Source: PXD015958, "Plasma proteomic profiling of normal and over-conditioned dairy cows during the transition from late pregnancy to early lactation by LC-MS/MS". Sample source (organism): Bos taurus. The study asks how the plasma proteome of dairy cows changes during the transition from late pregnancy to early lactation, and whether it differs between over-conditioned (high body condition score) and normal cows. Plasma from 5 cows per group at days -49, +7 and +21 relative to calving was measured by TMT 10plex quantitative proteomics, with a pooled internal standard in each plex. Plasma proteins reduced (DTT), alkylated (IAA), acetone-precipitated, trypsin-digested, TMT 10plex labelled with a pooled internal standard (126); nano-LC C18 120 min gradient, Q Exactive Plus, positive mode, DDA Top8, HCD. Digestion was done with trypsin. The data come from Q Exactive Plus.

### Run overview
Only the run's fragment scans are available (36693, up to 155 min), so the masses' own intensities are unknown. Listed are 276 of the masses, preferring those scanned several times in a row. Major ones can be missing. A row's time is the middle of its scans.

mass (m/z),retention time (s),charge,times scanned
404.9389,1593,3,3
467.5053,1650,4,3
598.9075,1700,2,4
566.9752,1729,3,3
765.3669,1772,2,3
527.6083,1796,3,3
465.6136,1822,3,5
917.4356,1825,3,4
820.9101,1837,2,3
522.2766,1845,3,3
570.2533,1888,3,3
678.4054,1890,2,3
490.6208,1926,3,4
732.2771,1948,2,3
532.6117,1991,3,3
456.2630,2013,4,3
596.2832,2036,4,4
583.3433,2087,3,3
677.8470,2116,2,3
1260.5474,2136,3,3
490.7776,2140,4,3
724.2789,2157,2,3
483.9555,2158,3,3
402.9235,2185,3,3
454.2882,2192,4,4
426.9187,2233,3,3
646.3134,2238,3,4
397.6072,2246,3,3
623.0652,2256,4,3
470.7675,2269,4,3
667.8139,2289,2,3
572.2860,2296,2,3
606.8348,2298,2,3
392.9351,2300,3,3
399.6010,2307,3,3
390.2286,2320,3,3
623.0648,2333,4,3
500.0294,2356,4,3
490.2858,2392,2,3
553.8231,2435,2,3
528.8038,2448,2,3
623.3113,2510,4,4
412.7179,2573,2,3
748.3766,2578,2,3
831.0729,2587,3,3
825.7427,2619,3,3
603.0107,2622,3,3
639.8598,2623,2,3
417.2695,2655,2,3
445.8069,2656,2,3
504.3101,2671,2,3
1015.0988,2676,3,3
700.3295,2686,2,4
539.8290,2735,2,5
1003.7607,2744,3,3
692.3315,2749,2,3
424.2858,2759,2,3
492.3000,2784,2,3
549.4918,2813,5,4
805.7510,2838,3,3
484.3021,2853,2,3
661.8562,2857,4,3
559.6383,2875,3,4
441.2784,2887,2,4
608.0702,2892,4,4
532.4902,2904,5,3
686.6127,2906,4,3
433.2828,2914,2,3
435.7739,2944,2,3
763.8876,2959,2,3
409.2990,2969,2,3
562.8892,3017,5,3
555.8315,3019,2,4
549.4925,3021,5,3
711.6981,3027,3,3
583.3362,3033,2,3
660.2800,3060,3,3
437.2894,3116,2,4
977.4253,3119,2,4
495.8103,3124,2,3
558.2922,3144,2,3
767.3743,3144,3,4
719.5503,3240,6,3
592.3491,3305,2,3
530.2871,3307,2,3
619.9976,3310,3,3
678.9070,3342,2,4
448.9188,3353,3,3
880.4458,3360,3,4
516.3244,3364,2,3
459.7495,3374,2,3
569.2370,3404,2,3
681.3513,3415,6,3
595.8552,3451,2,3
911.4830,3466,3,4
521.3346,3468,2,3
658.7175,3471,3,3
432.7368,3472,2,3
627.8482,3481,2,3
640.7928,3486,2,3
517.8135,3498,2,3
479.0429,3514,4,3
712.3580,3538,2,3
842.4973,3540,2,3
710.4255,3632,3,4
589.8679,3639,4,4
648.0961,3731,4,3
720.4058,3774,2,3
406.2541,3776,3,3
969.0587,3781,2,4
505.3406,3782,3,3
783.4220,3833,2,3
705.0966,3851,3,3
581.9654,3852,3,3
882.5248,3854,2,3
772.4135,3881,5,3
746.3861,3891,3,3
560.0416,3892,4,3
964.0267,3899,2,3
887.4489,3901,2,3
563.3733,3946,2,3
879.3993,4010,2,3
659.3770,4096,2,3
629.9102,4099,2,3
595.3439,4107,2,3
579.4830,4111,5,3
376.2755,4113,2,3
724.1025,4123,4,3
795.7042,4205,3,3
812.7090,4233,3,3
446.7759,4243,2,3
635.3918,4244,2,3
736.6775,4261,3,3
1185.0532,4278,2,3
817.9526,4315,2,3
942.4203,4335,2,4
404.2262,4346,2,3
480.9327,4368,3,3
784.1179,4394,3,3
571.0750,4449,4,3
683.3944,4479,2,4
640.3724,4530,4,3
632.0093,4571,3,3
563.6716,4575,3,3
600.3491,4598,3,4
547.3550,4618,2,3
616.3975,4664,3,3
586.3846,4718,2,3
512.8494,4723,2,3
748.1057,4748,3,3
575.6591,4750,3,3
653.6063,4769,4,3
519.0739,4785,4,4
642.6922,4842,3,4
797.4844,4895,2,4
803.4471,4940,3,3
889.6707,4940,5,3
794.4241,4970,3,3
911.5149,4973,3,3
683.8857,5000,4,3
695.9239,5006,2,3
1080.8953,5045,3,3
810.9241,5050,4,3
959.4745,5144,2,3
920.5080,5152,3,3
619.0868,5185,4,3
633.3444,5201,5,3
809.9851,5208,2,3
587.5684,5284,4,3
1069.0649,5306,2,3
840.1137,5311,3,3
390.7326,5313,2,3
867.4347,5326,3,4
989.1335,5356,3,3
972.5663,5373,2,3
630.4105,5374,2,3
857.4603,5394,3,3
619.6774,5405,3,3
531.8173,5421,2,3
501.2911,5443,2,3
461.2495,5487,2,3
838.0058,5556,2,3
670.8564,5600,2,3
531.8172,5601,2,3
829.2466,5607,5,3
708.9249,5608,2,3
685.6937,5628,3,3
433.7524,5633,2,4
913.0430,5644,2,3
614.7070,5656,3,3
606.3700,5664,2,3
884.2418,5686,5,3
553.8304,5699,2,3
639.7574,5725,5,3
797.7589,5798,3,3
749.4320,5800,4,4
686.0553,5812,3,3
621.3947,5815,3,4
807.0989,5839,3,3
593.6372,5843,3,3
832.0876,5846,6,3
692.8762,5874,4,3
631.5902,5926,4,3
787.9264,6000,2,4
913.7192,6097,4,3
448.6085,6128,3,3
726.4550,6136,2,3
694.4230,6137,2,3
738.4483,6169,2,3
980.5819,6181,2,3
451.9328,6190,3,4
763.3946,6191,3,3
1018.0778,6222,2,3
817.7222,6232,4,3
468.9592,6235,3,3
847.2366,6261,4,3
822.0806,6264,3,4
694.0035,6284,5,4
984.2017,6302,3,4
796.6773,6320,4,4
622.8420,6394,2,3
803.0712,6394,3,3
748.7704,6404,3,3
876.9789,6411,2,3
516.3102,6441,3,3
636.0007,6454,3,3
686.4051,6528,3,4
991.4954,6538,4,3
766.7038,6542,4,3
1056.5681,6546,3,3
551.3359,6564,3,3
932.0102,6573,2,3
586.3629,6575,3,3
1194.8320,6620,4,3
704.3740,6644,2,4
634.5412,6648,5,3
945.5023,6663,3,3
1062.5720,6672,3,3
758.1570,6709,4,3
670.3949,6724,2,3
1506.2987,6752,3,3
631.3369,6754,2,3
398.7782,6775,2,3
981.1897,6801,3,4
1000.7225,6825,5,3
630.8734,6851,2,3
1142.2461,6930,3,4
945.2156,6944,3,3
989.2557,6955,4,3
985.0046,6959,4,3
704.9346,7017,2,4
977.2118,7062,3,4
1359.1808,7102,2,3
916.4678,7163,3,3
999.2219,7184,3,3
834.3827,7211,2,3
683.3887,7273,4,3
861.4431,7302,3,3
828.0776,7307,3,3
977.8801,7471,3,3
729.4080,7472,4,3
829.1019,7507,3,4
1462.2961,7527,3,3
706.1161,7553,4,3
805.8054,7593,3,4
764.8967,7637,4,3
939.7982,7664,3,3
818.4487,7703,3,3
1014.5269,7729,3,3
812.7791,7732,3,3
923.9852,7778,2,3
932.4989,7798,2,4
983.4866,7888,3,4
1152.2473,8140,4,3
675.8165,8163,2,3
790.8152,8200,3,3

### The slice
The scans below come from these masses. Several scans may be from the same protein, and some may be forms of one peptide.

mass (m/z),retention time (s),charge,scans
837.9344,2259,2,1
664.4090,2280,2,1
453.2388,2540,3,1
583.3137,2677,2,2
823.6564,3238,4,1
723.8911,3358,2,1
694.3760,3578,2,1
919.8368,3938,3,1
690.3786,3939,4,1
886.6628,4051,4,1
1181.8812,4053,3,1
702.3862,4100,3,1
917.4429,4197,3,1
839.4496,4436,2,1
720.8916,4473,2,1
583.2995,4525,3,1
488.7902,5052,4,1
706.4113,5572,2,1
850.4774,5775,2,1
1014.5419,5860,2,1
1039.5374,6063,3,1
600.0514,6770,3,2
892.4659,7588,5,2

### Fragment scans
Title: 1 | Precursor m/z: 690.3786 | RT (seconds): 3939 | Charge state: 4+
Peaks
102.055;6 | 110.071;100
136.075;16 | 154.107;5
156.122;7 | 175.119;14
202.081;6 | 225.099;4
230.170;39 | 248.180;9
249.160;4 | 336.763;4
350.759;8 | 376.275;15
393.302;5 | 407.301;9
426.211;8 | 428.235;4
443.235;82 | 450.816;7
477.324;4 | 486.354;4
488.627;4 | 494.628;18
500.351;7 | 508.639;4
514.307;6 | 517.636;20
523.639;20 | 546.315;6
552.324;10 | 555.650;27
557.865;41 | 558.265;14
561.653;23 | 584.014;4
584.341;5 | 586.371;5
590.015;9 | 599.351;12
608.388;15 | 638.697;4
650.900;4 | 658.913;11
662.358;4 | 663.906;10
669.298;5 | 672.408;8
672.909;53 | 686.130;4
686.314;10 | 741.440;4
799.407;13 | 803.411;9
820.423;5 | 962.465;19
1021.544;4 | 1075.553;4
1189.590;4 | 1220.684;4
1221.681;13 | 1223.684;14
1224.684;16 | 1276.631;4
Match: (+229.16)-K(+229.16)LISVDTEHSNIYLQN(+0.98)GPNR isolated at M+1
Confidence in the match: high
Alternative assignments: none
Explained peaks: {"175.119": "y1", "443.235": "y4", "558.265": "y5", "686.314": "y6", "799.407": "y7", "962.465": "y8", "1075.553": "y9", "1189.590": "y10", "1276.631": "y11", "350.759": "b2++", "407.301": "b3++", "450.816": "b4++", "500.351": "b5++", "557.865": "b6++", "608.388": "b7++", "672.909": "b8++", "741.440": "b9++", "494.628": "b9+++", "523.639": "b10+++", "561.653": "b11+++", "599.351": "b12+++", "426.211": "y4-NH3", "669.298": "y6-NH3", "663.906": "b8-H2O++", "202.081": "internal SN", "225.099": "internal HS", "102.055": "immonium E", "110.071": "immonium H", "136.075": "immonium Y", "230.170": "tag ion"}

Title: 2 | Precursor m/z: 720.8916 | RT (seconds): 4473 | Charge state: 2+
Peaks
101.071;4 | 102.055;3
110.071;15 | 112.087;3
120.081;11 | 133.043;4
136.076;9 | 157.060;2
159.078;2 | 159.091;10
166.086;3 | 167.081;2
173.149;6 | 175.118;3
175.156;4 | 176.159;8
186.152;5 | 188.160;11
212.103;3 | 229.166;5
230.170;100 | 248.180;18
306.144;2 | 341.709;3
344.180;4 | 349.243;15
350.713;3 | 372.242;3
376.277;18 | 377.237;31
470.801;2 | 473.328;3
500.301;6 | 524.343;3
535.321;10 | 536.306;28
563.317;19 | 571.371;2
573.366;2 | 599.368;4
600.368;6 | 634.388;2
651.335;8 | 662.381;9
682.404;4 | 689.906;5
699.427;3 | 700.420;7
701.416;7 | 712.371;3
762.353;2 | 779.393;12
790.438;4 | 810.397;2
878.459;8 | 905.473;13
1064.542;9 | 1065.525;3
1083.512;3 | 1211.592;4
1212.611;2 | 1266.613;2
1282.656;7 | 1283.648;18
Match: (+229.16)-FWVQDC(+57.02)K(+229.16)
Confidence in the match: very high
Alternative assignments: none
Explained peaks: {"376.277": "y1", "536.306": "y2", "651.335": "y3", "779.393": "y4", "878.459": "y5", "1064.542": "y6", "377.237": "b1", "563.317": "b2", "662.381": "b3", "790.438": "b4", "905.473": "b5", "762.353": "y4-NH3", "349.243": "a1", "535.321": "a2", "634.388": "a3", "712.371": "parent-NH3++", "101.071": "immonium Q", "120.081": "immonium F", "133.043": "immonium C(cam)", "159.091": "immonium W", "230.170": "tag ion"}

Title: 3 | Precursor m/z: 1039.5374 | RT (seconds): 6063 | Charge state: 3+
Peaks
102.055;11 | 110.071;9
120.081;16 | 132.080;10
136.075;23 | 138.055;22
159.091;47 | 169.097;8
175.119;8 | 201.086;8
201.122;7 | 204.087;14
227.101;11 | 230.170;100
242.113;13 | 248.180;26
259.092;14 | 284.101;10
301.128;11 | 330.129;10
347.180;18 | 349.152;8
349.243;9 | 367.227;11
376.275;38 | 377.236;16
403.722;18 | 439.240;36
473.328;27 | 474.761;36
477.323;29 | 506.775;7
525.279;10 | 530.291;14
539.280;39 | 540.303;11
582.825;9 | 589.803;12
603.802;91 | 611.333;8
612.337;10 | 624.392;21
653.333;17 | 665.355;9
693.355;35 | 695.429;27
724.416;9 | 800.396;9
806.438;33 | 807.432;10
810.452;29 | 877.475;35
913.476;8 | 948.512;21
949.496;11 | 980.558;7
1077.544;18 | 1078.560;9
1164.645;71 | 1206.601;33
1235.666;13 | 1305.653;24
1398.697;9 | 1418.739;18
Match: (+229.16)-HYYIAAEEVIWNYAPSGIDAFTK(+229.16)
Confidence in the match: high
Alternative assignments: none
Explained peaks: {"376.275": "y1", "477.323": "y2", "624.392": "y3", "695.429": "y4", "810.452": "y5", "980.558": "y7", "1164.645": "y9", "582.825": "y9++", "1235.666": "y10", "367.227": "b1", "530.291": "b2", "693.355": "b3", "347.180": "b3++", "806.438": "b4", "403.722": "b4++", "877.475": "b5", "439.240": "b5++", "948.512": "b6", "474.761": "b6++", "1077.544": "b7", "539.280": "b7++", "1206.601": "b8", "603.802": "b8++", "1305.653": "b9", "653.333": "b9++", "1418.739": "b10", "665.355": "a3", "169.097": "internal AP", "201.086": "internal AE", "242.113": "internal PSG", "259.092": "internal EE", "301.128": "internal WN", "330.129": "internal AEE", "349.152": "internal NYA", "102.055": "immonium E", "110.071": "immonium H", "120.081": "immonium F", "136.075": "immonium Y", "159.091": "immonium W", "230.170": "tag ion"}

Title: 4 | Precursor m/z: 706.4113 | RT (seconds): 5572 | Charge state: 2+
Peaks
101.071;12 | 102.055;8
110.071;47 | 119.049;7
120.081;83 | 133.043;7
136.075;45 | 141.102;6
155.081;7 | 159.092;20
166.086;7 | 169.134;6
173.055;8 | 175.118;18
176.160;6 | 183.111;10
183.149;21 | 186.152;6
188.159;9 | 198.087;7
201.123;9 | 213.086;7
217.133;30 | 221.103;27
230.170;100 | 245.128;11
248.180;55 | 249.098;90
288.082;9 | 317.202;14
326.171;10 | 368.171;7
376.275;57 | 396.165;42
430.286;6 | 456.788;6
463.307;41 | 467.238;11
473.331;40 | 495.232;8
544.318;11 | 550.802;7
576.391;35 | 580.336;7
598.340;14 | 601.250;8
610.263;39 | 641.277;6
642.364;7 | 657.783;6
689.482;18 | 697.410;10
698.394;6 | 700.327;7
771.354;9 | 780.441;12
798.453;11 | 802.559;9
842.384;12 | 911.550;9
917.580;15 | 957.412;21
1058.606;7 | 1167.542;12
Match: no peptide assigned

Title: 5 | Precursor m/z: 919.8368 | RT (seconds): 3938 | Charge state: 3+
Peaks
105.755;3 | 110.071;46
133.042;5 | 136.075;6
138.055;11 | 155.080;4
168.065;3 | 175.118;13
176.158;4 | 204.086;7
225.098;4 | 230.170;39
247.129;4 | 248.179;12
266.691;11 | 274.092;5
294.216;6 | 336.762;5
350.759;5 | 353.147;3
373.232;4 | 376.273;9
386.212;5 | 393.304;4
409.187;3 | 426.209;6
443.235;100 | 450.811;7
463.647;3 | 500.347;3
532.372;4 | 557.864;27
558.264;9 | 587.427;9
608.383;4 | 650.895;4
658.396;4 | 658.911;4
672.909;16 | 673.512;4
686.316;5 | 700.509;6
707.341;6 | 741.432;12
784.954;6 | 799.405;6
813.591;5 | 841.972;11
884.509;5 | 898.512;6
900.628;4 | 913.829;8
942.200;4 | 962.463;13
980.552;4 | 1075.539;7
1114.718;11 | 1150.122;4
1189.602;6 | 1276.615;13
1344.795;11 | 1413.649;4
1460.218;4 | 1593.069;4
Match: (+229.16)-K(+229.16)LISVDTEHSNIYLQN(+0.98)GPNR
Confidence in the match: very high
Alternative assignments: none
Explained peaks: {"175.118": "y1", "386.212": "y3", "443.235": "y4", "558.264": "y5", "686.316": "y6", "799.405": "y7", "962.463": "y8", "1075.539": "y9", "1189.602": "y10", "1276.615": "y11", "707.341": "y12++", "587.427": "b1", "294.216": "b1++", "700.509": "b2", "350.759": "b2++", "813.591": "b3", "900.628": "b4", "450.811": "b4++", "500.347": "b5++", "1114.718": "b6", "557.864": "b6++", "608.383": "b7++", "1344.795": "b8", "672.909": "b8++", "741.432": "b9++", "784.954": "b10++", "841.972": "b11++", "898.512": "b12++", "426.209": "y4-NH3", "913.829": "parent-H2O+++", "155.080": "internal GP", "225.098": "internal HS", "110.071": "immonium H", "136.075": "immonium Y", "230.170": "tag ion"}

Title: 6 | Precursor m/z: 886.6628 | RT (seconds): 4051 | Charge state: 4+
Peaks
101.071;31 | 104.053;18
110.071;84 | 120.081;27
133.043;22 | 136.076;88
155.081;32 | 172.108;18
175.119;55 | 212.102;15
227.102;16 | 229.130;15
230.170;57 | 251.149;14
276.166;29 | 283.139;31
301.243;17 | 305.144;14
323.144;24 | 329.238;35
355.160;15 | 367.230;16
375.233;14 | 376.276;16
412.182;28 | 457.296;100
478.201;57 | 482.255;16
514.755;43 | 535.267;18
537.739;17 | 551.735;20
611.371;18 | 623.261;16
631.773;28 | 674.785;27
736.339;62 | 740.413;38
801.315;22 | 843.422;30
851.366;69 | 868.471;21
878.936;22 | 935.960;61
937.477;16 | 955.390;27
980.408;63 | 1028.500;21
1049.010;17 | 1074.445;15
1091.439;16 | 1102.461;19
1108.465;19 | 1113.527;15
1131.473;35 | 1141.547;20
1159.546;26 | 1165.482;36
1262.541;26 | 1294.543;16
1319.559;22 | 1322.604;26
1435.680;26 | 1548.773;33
Match: (+229.16)-VQPGEQC(+57.02)MYILHANPEQGPGQEDSNC(+57.02)VTR
Confidence in the match: very high
Alternative assignments: none
Explained peaks: {"175.119": "y1", "276.166": "y2", "375.233": "y3", "535.267": "y4", "736.339": "y6", "851.366": "y7", "980.408": "y8", "1108.465": "y9", "1165.482": "y10", "1262.541": "y11", "631.773": "y11++", "1319.559": "y12", "329.238": "b1", "457.296": "b2", "611.371": "b4", "740.413": "b5", "868.471": "b6", "1028.500": "b7", "1159.546": "b8", "1322.604": "b9", "1435.680": "b10", "1548.773": "b11", "843.422": "b12++", "878.936": "b13++", "935.960": "b14++", "1049.010": "b16++", "1141.547": "b18++", "1091.439": "y9-NH3", "623.261": "y11-NH3++", "301.243": "a1", "155.081": "internal PG", "212.102": "internal NP", "227.102": "internal PE", "251.149": "internal LH", "283.139": "internal QPG", "323.144": "internal HAN", "355.160": "internal PEQ", "412.182": "internal QPGE", "101.071": "immonium Q", "104.053": "immonium M", "110.071": "immonium H", "133.043": "immonium C(cam)", "136.076": "immonium Y", "230.170": "tag ion"}

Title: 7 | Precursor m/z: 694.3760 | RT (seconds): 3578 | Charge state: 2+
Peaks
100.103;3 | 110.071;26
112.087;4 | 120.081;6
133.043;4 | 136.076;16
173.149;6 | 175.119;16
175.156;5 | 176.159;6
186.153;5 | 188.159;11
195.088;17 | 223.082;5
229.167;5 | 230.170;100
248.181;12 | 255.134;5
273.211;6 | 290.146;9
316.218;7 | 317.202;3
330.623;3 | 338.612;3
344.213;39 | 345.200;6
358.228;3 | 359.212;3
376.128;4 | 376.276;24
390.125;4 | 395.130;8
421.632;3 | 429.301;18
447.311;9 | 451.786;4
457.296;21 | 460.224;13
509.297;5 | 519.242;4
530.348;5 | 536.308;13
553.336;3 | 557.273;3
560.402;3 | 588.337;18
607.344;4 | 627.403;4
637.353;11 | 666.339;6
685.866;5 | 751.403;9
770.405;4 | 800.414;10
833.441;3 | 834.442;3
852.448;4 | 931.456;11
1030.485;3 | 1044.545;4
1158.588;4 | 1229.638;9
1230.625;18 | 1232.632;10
Match: (+229.16)-NIMYTC(+57.02)K(+229.16)
Confidence in the match: very high
Alternative assignments: none
Explained peaks: {"376.276": "y1", "536.308": "y2", "637.353": "y3", "800.414": "y4", "931.456": "y5", "1044.545": "y6", "344.213": "b1", "457.296": "b2", "588.337": "b3", "751.403": "b4", "852.448": "b5", "834.442": "b5-H2O", "316.218": "a1", "429.301": "a2", "685.866": "parent-NH3++", "133.043": "immonium C(cam)", "136.076": "immonium Y", "230.170": "tag ion"}

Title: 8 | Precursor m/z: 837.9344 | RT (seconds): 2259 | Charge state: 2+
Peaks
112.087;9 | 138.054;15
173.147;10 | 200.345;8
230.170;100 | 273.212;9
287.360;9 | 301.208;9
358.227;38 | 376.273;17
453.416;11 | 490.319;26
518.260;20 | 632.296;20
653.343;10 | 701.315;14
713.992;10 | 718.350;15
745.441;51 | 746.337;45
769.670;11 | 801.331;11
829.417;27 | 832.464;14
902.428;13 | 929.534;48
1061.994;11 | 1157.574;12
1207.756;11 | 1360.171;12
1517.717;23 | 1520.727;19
Match: (+229.16)-QC(+57.02)NNPSPSAGGK(+229.16)
Confidence in the match: very high
Alternative assignments: none
Explained peaks: {"376.273": "y1", "490.319": "y3", "745.441": "y6", "832.464": "y7", "929.534": "y8", "358.227": "b1", "518.260": "b2", "632.296": "b3", "746.337": "b4", "718.350": "a4", "829.417": "parent-NH3++", "230.170": "tag ion"}

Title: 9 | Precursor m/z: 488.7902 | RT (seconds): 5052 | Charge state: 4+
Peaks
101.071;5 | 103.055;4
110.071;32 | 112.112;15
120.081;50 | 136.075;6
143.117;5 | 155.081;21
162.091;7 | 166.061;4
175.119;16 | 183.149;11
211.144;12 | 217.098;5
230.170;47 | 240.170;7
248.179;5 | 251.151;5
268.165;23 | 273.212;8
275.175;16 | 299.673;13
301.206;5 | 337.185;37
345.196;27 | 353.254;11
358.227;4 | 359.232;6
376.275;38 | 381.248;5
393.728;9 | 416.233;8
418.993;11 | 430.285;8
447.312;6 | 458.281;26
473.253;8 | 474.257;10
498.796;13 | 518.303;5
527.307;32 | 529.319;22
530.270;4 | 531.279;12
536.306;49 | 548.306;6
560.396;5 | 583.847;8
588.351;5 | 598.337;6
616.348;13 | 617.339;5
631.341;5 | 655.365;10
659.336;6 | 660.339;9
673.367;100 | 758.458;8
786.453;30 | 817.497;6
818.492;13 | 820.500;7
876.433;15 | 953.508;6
Match: (+229.16)-DIASGLIGPLIHC(+57.02)K(+229.16)
Confidence in the match: very high
Alternative assignments: none
Explained peaks: {"376.275": "y1", "536.306": "y2", "337.185": "y3++", "393.728": "y4++", "498.796": "y6++", "527.307": "y7++", "583.847": "y8++", "345.196": "b1", "458.281": "b2", "529.319": "b3", "616.348": "b4", "673.367": "b5", "786.453": "b6", "598.337": "b4-H2O", "655.365": "b5-H2O", "430.285": "a2", "588.351": "a4", "758.458": "a6", "155.081": "internal GP", "183.149": "internal PL-CO", "211.144": "internal PL", "251.151": "internal IH", "268.165": "internal IGP", "381.248": "internal LIGP", "110.071": "immonium H", "230.170": "tag ion"}

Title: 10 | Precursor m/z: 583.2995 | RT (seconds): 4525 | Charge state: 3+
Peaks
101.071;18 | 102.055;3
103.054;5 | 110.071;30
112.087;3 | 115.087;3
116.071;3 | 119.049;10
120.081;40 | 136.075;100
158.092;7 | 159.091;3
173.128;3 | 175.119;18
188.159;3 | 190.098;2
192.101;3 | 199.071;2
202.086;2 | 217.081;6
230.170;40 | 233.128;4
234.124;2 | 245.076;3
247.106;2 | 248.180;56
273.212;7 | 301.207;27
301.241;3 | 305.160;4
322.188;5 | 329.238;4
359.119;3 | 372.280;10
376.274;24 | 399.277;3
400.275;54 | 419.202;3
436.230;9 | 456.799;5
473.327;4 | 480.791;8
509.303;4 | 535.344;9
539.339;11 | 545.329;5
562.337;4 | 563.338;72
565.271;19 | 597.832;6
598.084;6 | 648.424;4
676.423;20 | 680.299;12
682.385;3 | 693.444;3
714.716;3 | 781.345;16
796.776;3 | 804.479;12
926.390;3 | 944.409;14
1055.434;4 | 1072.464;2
Match: (+229.16)-AVYLQYTDENFR
Confidence in the match: very high
Alternative assignments: none
Explained peaks: {"175.119": "y1", "322.188": "y2", "436.230": "y3", "565.271": "y4", "680.299": "y5", "781.345": "y6", "944.409": "y7", "1072.464": "y8", "301.207": "b1", "400.275": "b2", "563.338": "b3", "676.423": "b4", "804.479": "b5", "158.092": "y1-NH3", "305.160": "y2-NH3", "419.202": "y3-NH3", "926.390": "y7-H2O", "1055.434": "y8-NH3", "545.329": "b3-H2O", "273.212": "a1", "372.280": "a2", "535.344": "a3", "648.424": "a4", "199.071": "internal TD-H2O", "217.081": "internal TD", "245.076": "internal DE", "359.119": "internal DEN", "101.071": "immonium Q", "102.055": "immonium E", "112.087": "immonium R-NH3", "120.081": "immonium F", "136.075": "immonium Y", "230.170": "tag ion"}

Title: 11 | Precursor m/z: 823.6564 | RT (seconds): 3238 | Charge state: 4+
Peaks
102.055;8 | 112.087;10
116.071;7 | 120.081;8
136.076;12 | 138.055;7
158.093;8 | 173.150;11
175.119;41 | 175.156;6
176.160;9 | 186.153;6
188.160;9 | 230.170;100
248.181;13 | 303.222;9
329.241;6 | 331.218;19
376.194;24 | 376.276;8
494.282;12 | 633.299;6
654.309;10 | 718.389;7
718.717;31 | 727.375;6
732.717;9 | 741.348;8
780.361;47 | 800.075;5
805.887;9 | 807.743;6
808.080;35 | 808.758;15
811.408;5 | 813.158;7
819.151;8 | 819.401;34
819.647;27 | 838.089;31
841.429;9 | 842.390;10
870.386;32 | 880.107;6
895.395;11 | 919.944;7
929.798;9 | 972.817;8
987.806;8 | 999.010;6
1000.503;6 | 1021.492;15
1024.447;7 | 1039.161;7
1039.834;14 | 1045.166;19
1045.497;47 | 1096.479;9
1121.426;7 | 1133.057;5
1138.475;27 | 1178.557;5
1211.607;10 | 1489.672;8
Match: (+229.16)-TYC(+57.02)SEPEK(+229.16)VEK(+229.16)DNEDFQESNR
Confidence in the match: very high
Alternative assignments: none
Explained peaks: {"175.119": "y1", "376.194": "y3", "633.299": "y5", "780.361": "y6", "895.395": "y7", "1024.447": "y8", "1138.475": "y9", "805.887": "y11++", "919.944": "y13++", "732.717": "y14+++", "1211.607": "y16++", "808.080": "y16+++", "880.107": "y18+++", "987.806": "y20+++", "331.218": "b1", "494.282": "b2", "654.309": "b3", "741.348": "b4", "870.386": "b5", "1096.479": "b7", "727.375": "b8++", "841.429": "b10++", "718.717": "b12+++", "838.089": "b15+++", "929.798": "b17+++", "972.817": "b18+++", "1039.834": "b20+++", "158.093": "y1-NH3", "303.222": "a1", "842.390": "a5", "819.151": "parent-H2O++++", "819.401": "parent-NH3++++", "102.055": "immonium E", "112.087": "immonium R-NH3", "120.081": "immonium F", "136.076": "immonium Y", "230.170": "tag ion", "819.647": "parent-NH3++++ isotope"}

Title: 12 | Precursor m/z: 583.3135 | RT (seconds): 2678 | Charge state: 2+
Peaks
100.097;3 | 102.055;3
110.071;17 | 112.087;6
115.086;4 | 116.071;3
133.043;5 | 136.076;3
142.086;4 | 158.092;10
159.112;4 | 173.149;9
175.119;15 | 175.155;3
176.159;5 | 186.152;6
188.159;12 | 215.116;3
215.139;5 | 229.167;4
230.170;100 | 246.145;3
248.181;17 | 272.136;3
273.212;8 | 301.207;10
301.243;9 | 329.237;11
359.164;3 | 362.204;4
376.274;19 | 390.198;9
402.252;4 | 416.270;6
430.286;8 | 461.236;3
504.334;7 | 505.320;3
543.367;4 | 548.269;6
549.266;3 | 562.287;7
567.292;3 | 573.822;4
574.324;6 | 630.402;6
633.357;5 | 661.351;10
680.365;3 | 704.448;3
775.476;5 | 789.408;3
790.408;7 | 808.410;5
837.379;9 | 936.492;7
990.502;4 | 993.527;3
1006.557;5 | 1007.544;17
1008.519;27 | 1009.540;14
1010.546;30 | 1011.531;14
Match: (+229.16)-VTISC(+57.02)SGGR
Confidence in the match: high
Alternative assignments: none
Explained peaks: {"175.119": "y1", "837.379": "y8", "329.237": "b1", "430.286": "b2", "543.367": "b3", "630.402": "b4", "158.092": "y1-NH3", "215.116": "y2-NH3", "272.136": "y3-NH3", "359.164": "y4-NH3", "301.243": "a1", "112.087": "immonium R-NH3", "133.043": "immonium C(cam)", "230.170": "tag ion"}

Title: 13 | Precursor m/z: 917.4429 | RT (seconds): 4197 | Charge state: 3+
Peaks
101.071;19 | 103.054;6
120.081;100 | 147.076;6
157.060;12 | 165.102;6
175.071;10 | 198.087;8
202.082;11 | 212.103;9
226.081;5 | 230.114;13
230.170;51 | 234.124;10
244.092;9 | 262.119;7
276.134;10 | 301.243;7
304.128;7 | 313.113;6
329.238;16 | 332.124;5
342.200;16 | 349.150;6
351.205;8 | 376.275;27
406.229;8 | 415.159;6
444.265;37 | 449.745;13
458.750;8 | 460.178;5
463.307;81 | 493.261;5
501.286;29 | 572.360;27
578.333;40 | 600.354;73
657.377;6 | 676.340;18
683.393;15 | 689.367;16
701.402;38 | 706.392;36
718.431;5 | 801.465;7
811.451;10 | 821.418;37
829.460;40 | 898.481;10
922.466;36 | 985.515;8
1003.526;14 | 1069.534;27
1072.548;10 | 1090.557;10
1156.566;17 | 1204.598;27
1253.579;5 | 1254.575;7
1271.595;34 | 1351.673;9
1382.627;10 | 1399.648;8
Match: none found

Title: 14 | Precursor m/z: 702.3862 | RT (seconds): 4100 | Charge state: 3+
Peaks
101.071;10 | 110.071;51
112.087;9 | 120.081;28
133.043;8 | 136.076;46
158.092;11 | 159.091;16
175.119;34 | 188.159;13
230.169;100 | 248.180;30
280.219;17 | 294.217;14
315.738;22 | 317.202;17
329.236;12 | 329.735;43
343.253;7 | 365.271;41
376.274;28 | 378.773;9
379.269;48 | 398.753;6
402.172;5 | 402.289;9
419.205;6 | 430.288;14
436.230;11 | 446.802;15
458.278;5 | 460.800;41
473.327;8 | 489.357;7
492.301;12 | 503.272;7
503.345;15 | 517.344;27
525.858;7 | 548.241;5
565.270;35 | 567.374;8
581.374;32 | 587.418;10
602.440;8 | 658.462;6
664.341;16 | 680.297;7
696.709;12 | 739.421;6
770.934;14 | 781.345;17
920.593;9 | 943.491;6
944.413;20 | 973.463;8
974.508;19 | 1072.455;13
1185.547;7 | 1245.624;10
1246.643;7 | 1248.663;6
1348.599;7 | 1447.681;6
Against scan 10, the neutral mass is about 357.26 Da heavier. Shared peaks include scan 10's y1, y3, y4, y5, y6, y7 and y8. Shifted by that mass: that scan's b1 to 658.462 (b2 here), b3 to 920.593 (b4 here).
Match: (+229.16)-K(+229.16)AVYLQYTDENFR
Confidence in the match: very high
Alternative assignments: none
Explained peaks: {"175.119": "y1", "436.230": "y3", "565.270": "y4", "680.297": "y5", "781.345": "y6", "944.413": "y7", "1072.455": "y8", "1185.547": "y9", "1348.599": "y10", "1447.681": "y11", "587.418": "b1", "294.217": "b1++", "658.462": "b2", "329.735": "b2++", "379.269": "b3++", "920.593": "b4", "460.800": "b4++", "517.344": "b5++", "581.374": "b6++", "770.934": "b9++", "158.092": "y1-NH3", "419.205": "y3-NH3", "548.241": "y4-NH3", "696.709": "parent-NH3+++", "101.071": "immonium Q", "112.087": "immonium R-NH3", "120.081": "immonium F", "136.076": "immonium Y", "230.169": "tag ion"}

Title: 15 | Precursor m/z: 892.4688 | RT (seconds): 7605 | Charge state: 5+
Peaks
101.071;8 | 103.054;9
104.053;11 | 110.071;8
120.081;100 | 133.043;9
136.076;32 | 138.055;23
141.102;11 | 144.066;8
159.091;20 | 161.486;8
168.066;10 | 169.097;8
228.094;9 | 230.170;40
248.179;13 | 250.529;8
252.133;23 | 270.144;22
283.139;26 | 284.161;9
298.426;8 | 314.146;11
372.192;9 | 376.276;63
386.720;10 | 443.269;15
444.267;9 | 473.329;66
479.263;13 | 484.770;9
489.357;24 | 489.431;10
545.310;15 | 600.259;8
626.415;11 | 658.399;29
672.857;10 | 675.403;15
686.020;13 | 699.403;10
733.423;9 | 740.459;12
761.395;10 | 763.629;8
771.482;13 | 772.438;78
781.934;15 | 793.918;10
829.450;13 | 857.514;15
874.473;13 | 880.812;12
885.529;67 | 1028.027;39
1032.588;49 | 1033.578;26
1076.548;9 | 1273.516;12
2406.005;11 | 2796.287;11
Match: (+229.16)-VDTINLFPATLFDALMVAQNPGQWMLSC(+57.02)QNLNHLK(+229.16)
Confidence in the match: high
Alternative assignments: none
Explained peaks: {"376.276": "y1", "489.357": "y2", "626.415": "y3", "740.459": "y4", "793.918": "y11++", "1028.027": "y15++", "444.267": "b2", "545.310": "b3", "658.399": "b4", "772.438": "b5", "885.529": "b6", "1032.588": "b7", "1076.548": "y16-NH3++", "141.102": "internal PA-CO", "169.097": "internal PA", "252.133": "internal PAT-H2O", "270.144": "internal PAT", "283.139": "internal PGQ", "314.146": "internal AQN", "600.259": "internal PGQWM", "101.071": "immonium Q", "104.053": "immonium M", "110.071": "immonium H", "120.081": "immonium F", "133.043": "immonium C(cam)", "159.091": "immonium W", "230.170": "tag ion"}

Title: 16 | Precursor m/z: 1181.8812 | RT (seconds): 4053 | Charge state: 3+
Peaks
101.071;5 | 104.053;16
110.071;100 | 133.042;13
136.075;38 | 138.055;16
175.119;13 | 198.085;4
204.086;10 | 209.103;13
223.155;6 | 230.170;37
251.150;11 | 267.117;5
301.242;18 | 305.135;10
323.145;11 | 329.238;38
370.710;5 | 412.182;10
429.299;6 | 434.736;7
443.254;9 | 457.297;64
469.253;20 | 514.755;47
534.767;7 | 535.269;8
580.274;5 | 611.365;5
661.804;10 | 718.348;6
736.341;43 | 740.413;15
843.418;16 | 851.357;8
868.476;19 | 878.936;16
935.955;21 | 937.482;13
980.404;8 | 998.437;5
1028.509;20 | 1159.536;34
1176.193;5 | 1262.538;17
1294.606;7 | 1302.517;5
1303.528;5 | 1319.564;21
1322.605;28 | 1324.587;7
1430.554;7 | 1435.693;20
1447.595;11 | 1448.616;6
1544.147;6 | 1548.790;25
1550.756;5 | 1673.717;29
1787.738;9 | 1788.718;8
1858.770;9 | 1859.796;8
The same neutral mass as scan 6, at another charge and at about the same time. Recurring here: that scan's b14++, y1, y4, y6, y7, y8, y11 and y12.
Match: (+229.16)-VQPGEQC(+57.02)MYILHANPEQGPGQEDSNC(+57.02)VTR
Confidence in the match: very high
Alternative assignments: none
Explained peaks: {"175.119": "y1", "535.269": "y4", "736.341": "y6", "851.357": "y7", "980.404": "y8", "1262.538": "y11", "1319.564": "y12", "1447.595": "y13", "1673.717": "y15", "1787.738": "y16", "1858.770": "y17", "998.437": "y18++", "1544.147": "y27++", "329.238": "b1", "457.297": "b2", "611.365": "b4", "740.413": "b5", "868.476": "b6", "1028.509": "b7", "1159.536": "b8", "1322.605": "b9", "1435.693": "b10", "1548.790": "b11", "843.418": "b12++", "878.936": "b13++", "935.955": "b14++", "1302.517": "y12-NH3", "301.242": "a1", "429.299": "a2", "1294.606": "a9", "1176.193": "parent-NH3+++", "209.103": "internal HA", "223.155": "internal LH-CO", "251.150": "internal LH", "323.145": "internal HAN", "412.182": "internal QPGE", "101.071": "immonium Q", "104.053": "immonium M", "110.071": "immonium H", "133.042": "immonium C(cam)", "136.075": "immonium Y", "230.170": "tag ion", "1303.528": "y12-NH3 isotope"}

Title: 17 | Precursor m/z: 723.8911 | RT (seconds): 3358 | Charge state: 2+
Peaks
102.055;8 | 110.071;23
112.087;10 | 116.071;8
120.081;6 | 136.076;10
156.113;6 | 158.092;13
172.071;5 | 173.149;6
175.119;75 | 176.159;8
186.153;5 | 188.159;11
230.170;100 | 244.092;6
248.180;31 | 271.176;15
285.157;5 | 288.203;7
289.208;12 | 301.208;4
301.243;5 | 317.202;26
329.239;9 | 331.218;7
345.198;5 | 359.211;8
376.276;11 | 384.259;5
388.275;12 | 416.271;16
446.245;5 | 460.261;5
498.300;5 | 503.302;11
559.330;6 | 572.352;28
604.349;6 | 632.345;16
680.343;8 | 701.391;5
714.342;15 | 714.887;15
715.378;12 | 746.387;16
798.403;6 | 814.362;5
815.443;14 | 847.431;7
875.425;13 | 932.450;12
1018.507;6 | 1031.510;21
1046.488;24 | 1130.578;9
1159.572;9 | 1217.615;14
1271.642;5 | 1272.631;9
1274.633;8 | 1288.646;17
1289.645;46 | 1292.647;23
Match: (+229.16)-SVSENEGNLLR
Confidence in the match: very high
Alternative assignments: none
Explained peaks: {"175.119": "y1", "288.203": "y2", "572.352": "y5", "701.391": "y6", "815.443": "y7", "1031.510": "y9", "1130.578": "y10", "317.202": "b1", "416.271": "b2", "503.302": "b3", "632.345": "b4", "746.387": "b5", "875.425": "b6", "932.450": "b7", "1046.488": "b8", "1159.572": "b9", "158.092": "y1-NH3", "271.176": "y2-NH3", "384.259": "y3-NH3", "498.300": "y4-NH3", "798.403": "y7-NH3", "289.208": "a1", "388.275": "a2", "604.349": "a4", "847.431": "a6", "714.887": "parent-H2O++", "715.378": "parent-NH3++", "172.071": "internal GN", "244.092": "internal EN", "285.157": "internal GNL", "102.055": "immonium E", "112.087": "immonium R-NH3", "230.170": "tag ion"}

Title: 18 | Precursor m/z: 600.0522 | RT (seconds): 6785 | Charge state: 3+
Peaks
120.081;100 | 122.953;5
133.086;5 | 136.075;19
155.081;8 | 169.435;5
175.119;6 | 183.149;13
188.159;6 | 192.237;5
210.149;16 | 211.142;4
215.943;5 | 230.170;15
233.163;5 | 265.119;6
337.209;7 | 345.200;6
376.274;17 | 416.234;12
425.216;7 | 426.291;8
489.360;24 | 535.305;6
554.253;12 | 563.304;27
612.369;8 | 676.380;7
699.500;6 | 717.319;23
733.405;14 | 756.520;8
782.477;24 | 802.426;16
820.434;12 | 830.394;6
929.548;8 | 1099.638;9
Match: (+229.16)-PVWLGFLGPIIK(+229.16)
Confidence in the match: very high
Alternative assignments: none
Explained peaks: {"376.274": "y1", "489.360": "y2", "699.500": "y4", "756.520": "y5", "426.291": "b2", "612.369": "b3", "782.477": "b5", "929.548": "b6", "1099.638": "b8", "155.081": "internal GP", "183.149": "internal PI-CO", "211.142": "internal PI", "120.081": "immonium F", "230.170": "tag ion"}

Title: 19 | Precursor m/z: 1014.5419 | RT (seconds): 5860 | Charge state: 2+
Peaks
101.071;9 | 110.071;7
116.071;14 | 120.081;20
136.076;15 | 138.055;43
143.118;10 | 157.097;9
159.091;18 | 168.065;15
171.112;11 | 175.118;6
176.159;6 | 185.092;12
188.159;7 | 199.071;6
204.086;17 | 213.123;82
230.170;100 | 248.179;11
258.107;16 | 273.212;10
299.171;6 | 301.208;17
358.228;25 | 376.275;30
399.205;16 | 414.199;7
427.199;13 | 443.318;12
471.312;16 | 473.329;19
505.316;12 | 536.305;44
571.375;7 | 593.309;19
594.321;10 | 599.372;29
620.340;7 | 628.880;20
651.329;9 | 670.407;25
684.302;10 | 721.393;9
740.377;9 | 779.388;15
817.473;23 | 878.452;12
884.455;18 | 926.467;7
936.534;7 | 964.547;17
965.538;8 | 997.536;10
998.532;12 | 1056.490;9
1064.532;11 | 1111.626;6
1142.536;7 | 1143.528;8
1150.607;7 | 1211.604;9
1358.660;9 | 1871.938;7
Relative to scan 2, this peptide measures about 587.30 Da heavier. Recurring here: scan 2's y1, y2, y3, y4, y5 and y6. Shifted by that mass: scan 2's b1 to 964.547 (b7 here), b2 to 1150.607 (b8 here).
Match: (+229.16)-AGLQAFFWVQDC(+57.02)K(+229.16)
Confidence in the match: very high
Alternative assignments: none
Explained peaks: {"376.275": "y1", "536.305": "y2", "651.329": "y3", "779.388": "y4", "878.452": "y5", "1064.532": "y6", "1211.604": "y7", "1358.660": "y8", "301.208": "b1", "358.228": "b2", "471.312": "b3", "599.372": "b4", "670.407": "b5", "817.473": "b6", "964.547": "b7", "1150.607": "b8", "273.212": "a1", "443.318": "a3", "571.375": "a4", "299.171": "internal GLQ", "101.071": "immonium Q", "120.081": "immonium F", "159.091": "immonium W", "230.170": "tag ion"}

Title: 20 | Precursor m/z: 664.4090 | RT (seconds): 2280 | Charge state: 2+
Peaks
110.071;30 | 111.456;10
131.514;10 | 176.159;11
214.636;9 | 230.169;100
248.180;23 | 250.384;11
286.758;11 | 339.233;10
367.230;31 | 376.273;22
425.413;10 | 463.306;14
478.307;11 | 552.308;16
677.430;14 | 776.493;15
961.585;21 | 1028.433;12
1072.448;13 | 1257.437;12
Match: (+229.16)-HGQVLTSK(+229.16)
Confidence in the match: very high
Alternative assignments: none
Explained peaks: {"376.273": "y1", "463.306": "y2", "677.430": "y4", "776.493": "y5", "961.585": "y7", "367.230": "b1", "552.308": "b3", "339.233": "a1", "110.071": "immonium H", "230.169": "tag ion"}

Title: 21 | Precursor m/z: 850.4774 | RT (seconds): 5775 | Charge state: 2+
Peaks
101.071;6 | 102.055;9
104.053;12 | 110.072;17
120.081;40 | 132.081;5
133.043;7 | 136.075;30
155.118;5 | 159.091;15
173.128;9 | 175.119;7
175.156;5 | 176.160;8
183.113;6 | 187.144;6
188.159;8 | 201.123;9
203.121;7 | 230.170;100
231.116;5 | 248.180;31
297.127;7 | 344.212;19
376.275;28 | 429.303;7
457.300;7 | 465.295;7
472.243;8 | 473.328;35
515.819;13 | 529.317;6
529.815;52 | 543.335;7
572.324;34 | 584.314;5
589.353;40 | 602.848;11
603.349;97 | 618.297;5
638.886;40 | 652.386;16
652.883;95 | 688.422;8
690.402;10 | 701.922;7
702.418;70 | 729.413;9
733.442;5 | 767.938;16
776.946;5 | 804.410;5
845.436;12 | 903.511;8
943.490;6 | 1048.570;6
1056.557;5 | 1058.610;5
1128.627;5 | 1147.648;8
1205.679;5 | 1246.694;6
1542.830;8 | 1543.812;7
Match: (+229.16)-NIDK(+229.16)EFVVMF
Confidence in the match: very high
Alternative assignments: none
Explained peaks: {"297.127": "y2", "1128.627": "y7", "344.212": "b1", "457.300": "b2", "572.324": "b3", "529.815": "b5++", "1205.679": "b6", "603.349": "b6++", "652.883": "b7++", "702.418": "b8++", "767.938": "b9++", "429.303": "a2", "203.121": "internal VM-CO", "231.116": "internal VM", "733.442": "internal K(+229.16)EFV", "102.055": "immonium E", "104.053": "immonium M", "120.081": "immonium F", "230.170": "tag ion"}

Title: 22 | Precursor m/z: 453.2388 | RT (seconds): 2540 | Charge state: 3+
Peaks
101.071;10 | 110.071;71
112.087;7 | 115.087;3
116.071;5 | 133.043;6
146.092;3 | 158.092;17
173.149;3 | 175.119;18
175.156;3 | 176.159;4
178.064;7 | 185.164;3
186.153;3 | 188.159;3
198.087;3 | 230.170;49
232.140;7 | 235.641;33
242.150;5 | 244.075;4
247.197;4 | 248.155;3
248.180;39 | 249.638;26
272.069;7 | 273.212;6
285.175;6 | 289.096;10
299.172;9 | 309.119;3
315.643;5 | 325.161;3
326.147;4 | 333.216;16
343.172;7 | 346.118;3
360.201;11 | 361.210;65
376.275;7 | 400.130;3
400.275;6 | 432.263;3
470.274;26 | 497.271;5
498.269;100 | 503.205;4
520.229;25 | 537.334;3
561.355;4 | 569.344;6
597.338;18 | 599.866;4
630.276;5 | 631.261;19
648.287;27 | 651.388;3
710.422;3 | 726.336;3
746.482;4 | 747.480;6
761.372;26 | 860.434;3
Match: (+229.16)-MHVLQC(+57.02)QGR
Confidence in the match: very high
Alternative assignments: none
Explained peaks: {"175.119": "y1", "232.140": "y2", "360.201": "y3", "520.229": "y4", "648.287": "y5", "761.372": "y6", "860.434": "y7", "361.210": "b1", "498.269": "b2", "249.638": "b2++", "597.338": "b3", "299.172": "b3++", "710.422": "b4", "158.092": "y1-NH3", "343.172": "y3-NH3", "503.205": "y4-NH3", "631.261": "y5-NH3", "333.216": "a1", "470.274": "a2", "569.344": "a3", "242.150": "internal LQ", "289.096": "internal QC(+57.02)", "346.118": "internal C(+57.02)QG", "101.071": "immonium Q", "110.071": "immonium H", "112.087": "immonium R-NH3", "133.043": "immonium C(cam)", "230.170": "tag ion"}

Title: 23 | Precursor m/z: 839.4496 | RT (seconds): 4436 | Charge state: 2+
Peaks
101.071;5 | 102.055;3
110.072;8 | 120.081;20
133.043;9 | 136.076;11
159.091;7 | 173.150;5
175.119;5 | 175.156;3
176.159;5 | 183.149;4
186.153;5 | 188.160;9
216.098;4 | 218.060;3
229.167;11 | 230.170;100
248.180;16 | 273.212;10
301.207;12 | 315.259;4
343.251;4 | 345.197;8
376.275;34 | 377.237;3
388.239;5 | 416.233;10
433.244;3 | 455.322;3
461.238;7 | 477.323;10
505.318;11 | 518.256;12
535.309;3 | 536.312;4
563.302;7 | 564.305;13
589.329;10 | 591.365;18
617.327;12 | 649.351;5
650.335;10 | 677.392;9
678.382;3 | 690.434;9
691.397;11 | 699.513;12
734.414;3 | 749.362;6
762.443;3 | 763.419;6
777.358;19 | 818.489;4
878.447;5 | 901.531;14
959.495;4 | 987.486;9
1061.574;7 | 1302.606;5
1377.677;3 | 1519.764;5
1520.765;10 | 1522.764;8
Match: (+229.16)-AC(+57.02)GVC(+57.02)PLWEK(+229.16)
Confidence in the match: very high
Alternative assignments: none
Explained peaks: {"376.275": "y1", "505.318": "y2", "691.397": "y3", "901.531": "y5", "1061.574": "y6", "1377.677": "y9", "301.207": "b1", "461.238": "b2", "518.256": "b3", "617.327": "b4", "777.358": "b5", "987.486": "b7", "1302.606": "b9", "273.212": "a1", "433.244": "a2", "589.329": "a4", "749.362": "a5", "959.495": "a7", "102.055": "immonium E", "133.043": "immonium C(cam)", "159.091": "immonium W", "230.170": "tag ion"}

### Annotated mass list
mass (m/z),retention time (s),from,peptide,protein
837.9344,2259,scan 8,(+229.16)-QC(+57.02)NNPSPSAGGK(+229.16),C7
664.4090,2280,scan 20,(+229.16)-HGQVLTSK(+229.16),ferroxidase (A0A3Q1NJB1)
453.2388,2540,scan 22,(+229.16)-MHVLQC(+57.02)QGR,C7
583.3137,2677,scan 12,(+229.16)-VTISC(+57.02)SGGR,C7
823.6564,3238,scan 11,(+229.16)-TYC(+57.02)SEPEK(+229.16)VEK(+229.16)DNEDFQESNR,ferroxidase (A0A3Q1NJB1)
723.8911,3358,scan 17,(+229.16)-SVSENEGNLLR,C7
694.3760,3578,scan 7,(+229.16)-NIMYTC(+57.02)K(+229.16),C7
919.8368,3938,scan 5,(+229.16)-K(+229.16)LISVDTEHSNIYLQN(+0.98)GPNR,ferroxidase (A0A3Q1NJB1)
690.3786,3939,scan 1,(+229.16)-K(+229.16)LISVDTEHSNIYLQN(+0.98)GPNR isolated at M+1,ferroxidase (A0A3Q1NJB1)
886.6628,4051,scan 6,(+229.16)-VQPGEQC(+57.02)MYILHANPEQGPGQEDSNC(+57.02)VTR,ferroxidase (A0A3Q1NJB1)
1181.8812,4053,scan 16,(+229.16)-VQPGEQC(+57.02)MYILHANPEQGPGQEDSNC(+57.02)VTR,ferroxidase (A0A3Q1NJB1)
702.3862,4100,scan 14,(+229.16)-K(+229.16)AVYLQYTDENFR,ferroxidase (A0A3Q1NJB1)
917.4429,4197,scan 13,unknown,-
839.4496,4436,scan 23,(+229.16)-AC(+57.02)GVC(+57.02)PLWEK(+229.16),C7
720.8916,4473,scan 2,(+229.16)-FWVQDC(+57.02)K(+229.16),ferroxidase (A0A3Q1NJB1)
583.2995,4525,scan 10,(+229.16)-AVYLQYTDENFR,ferroxidase (A0A3Q1NJB1)
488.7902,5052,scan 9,(+229.16)-DIASGLIGPLIHC(+57.02)K(+229.16),ferroxidase (A0A3Q1NJB1)
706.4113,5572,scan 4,unknown,-
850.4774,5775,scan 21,(+229.16)-NIDK(+229.16)EFVVMF,ferroxidase (A0A3Q1NJB1)
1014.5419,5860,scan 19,(+229.16)-AGLQAFFWVQDC(+57.02)K(+229.16),ferroxidase (A0A3Q1NJB1)
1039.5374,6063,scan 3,(+229.16)-HYYIAAEEVIWNYAPSGIDAFTK(+229.16),ferroxidase (A0A3Q1NJB1)
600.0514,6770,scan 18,(+229.16)-PVWLGFLGPIIK(+229.16),ferroxidase (A0A3Q1NJB1)
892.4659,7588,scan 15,(+229.16)-VDTINLFPATLFDALMVAQNPGQWMLSC(+57.02)QNLNHLK(+229.16),ferroxidase (A0A3Q1NJB1)

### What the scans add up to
- Scans 1, 2, 3, 5, 6, 9, 10, 11, 14, 15, 16, 18, 19, 20 and 21: 13 peptides of ferroxidase (CP, A0A3Q1NJB1). These scans cover residues 43-62, 69-81, 87-98, 149-177, 188-201, 212-221, 238-258, 300-307, 311-358 and 372-394 of its 1060 residues.
- Scans 7, 8, 12, 17, 22 and 23: 6 peptides of Complement component C7 (C7, Q29RQ1). These scans cover residues 362-372, 522-533, 594-600, 655-663, 745-753 and 772-781 of its 843 residues.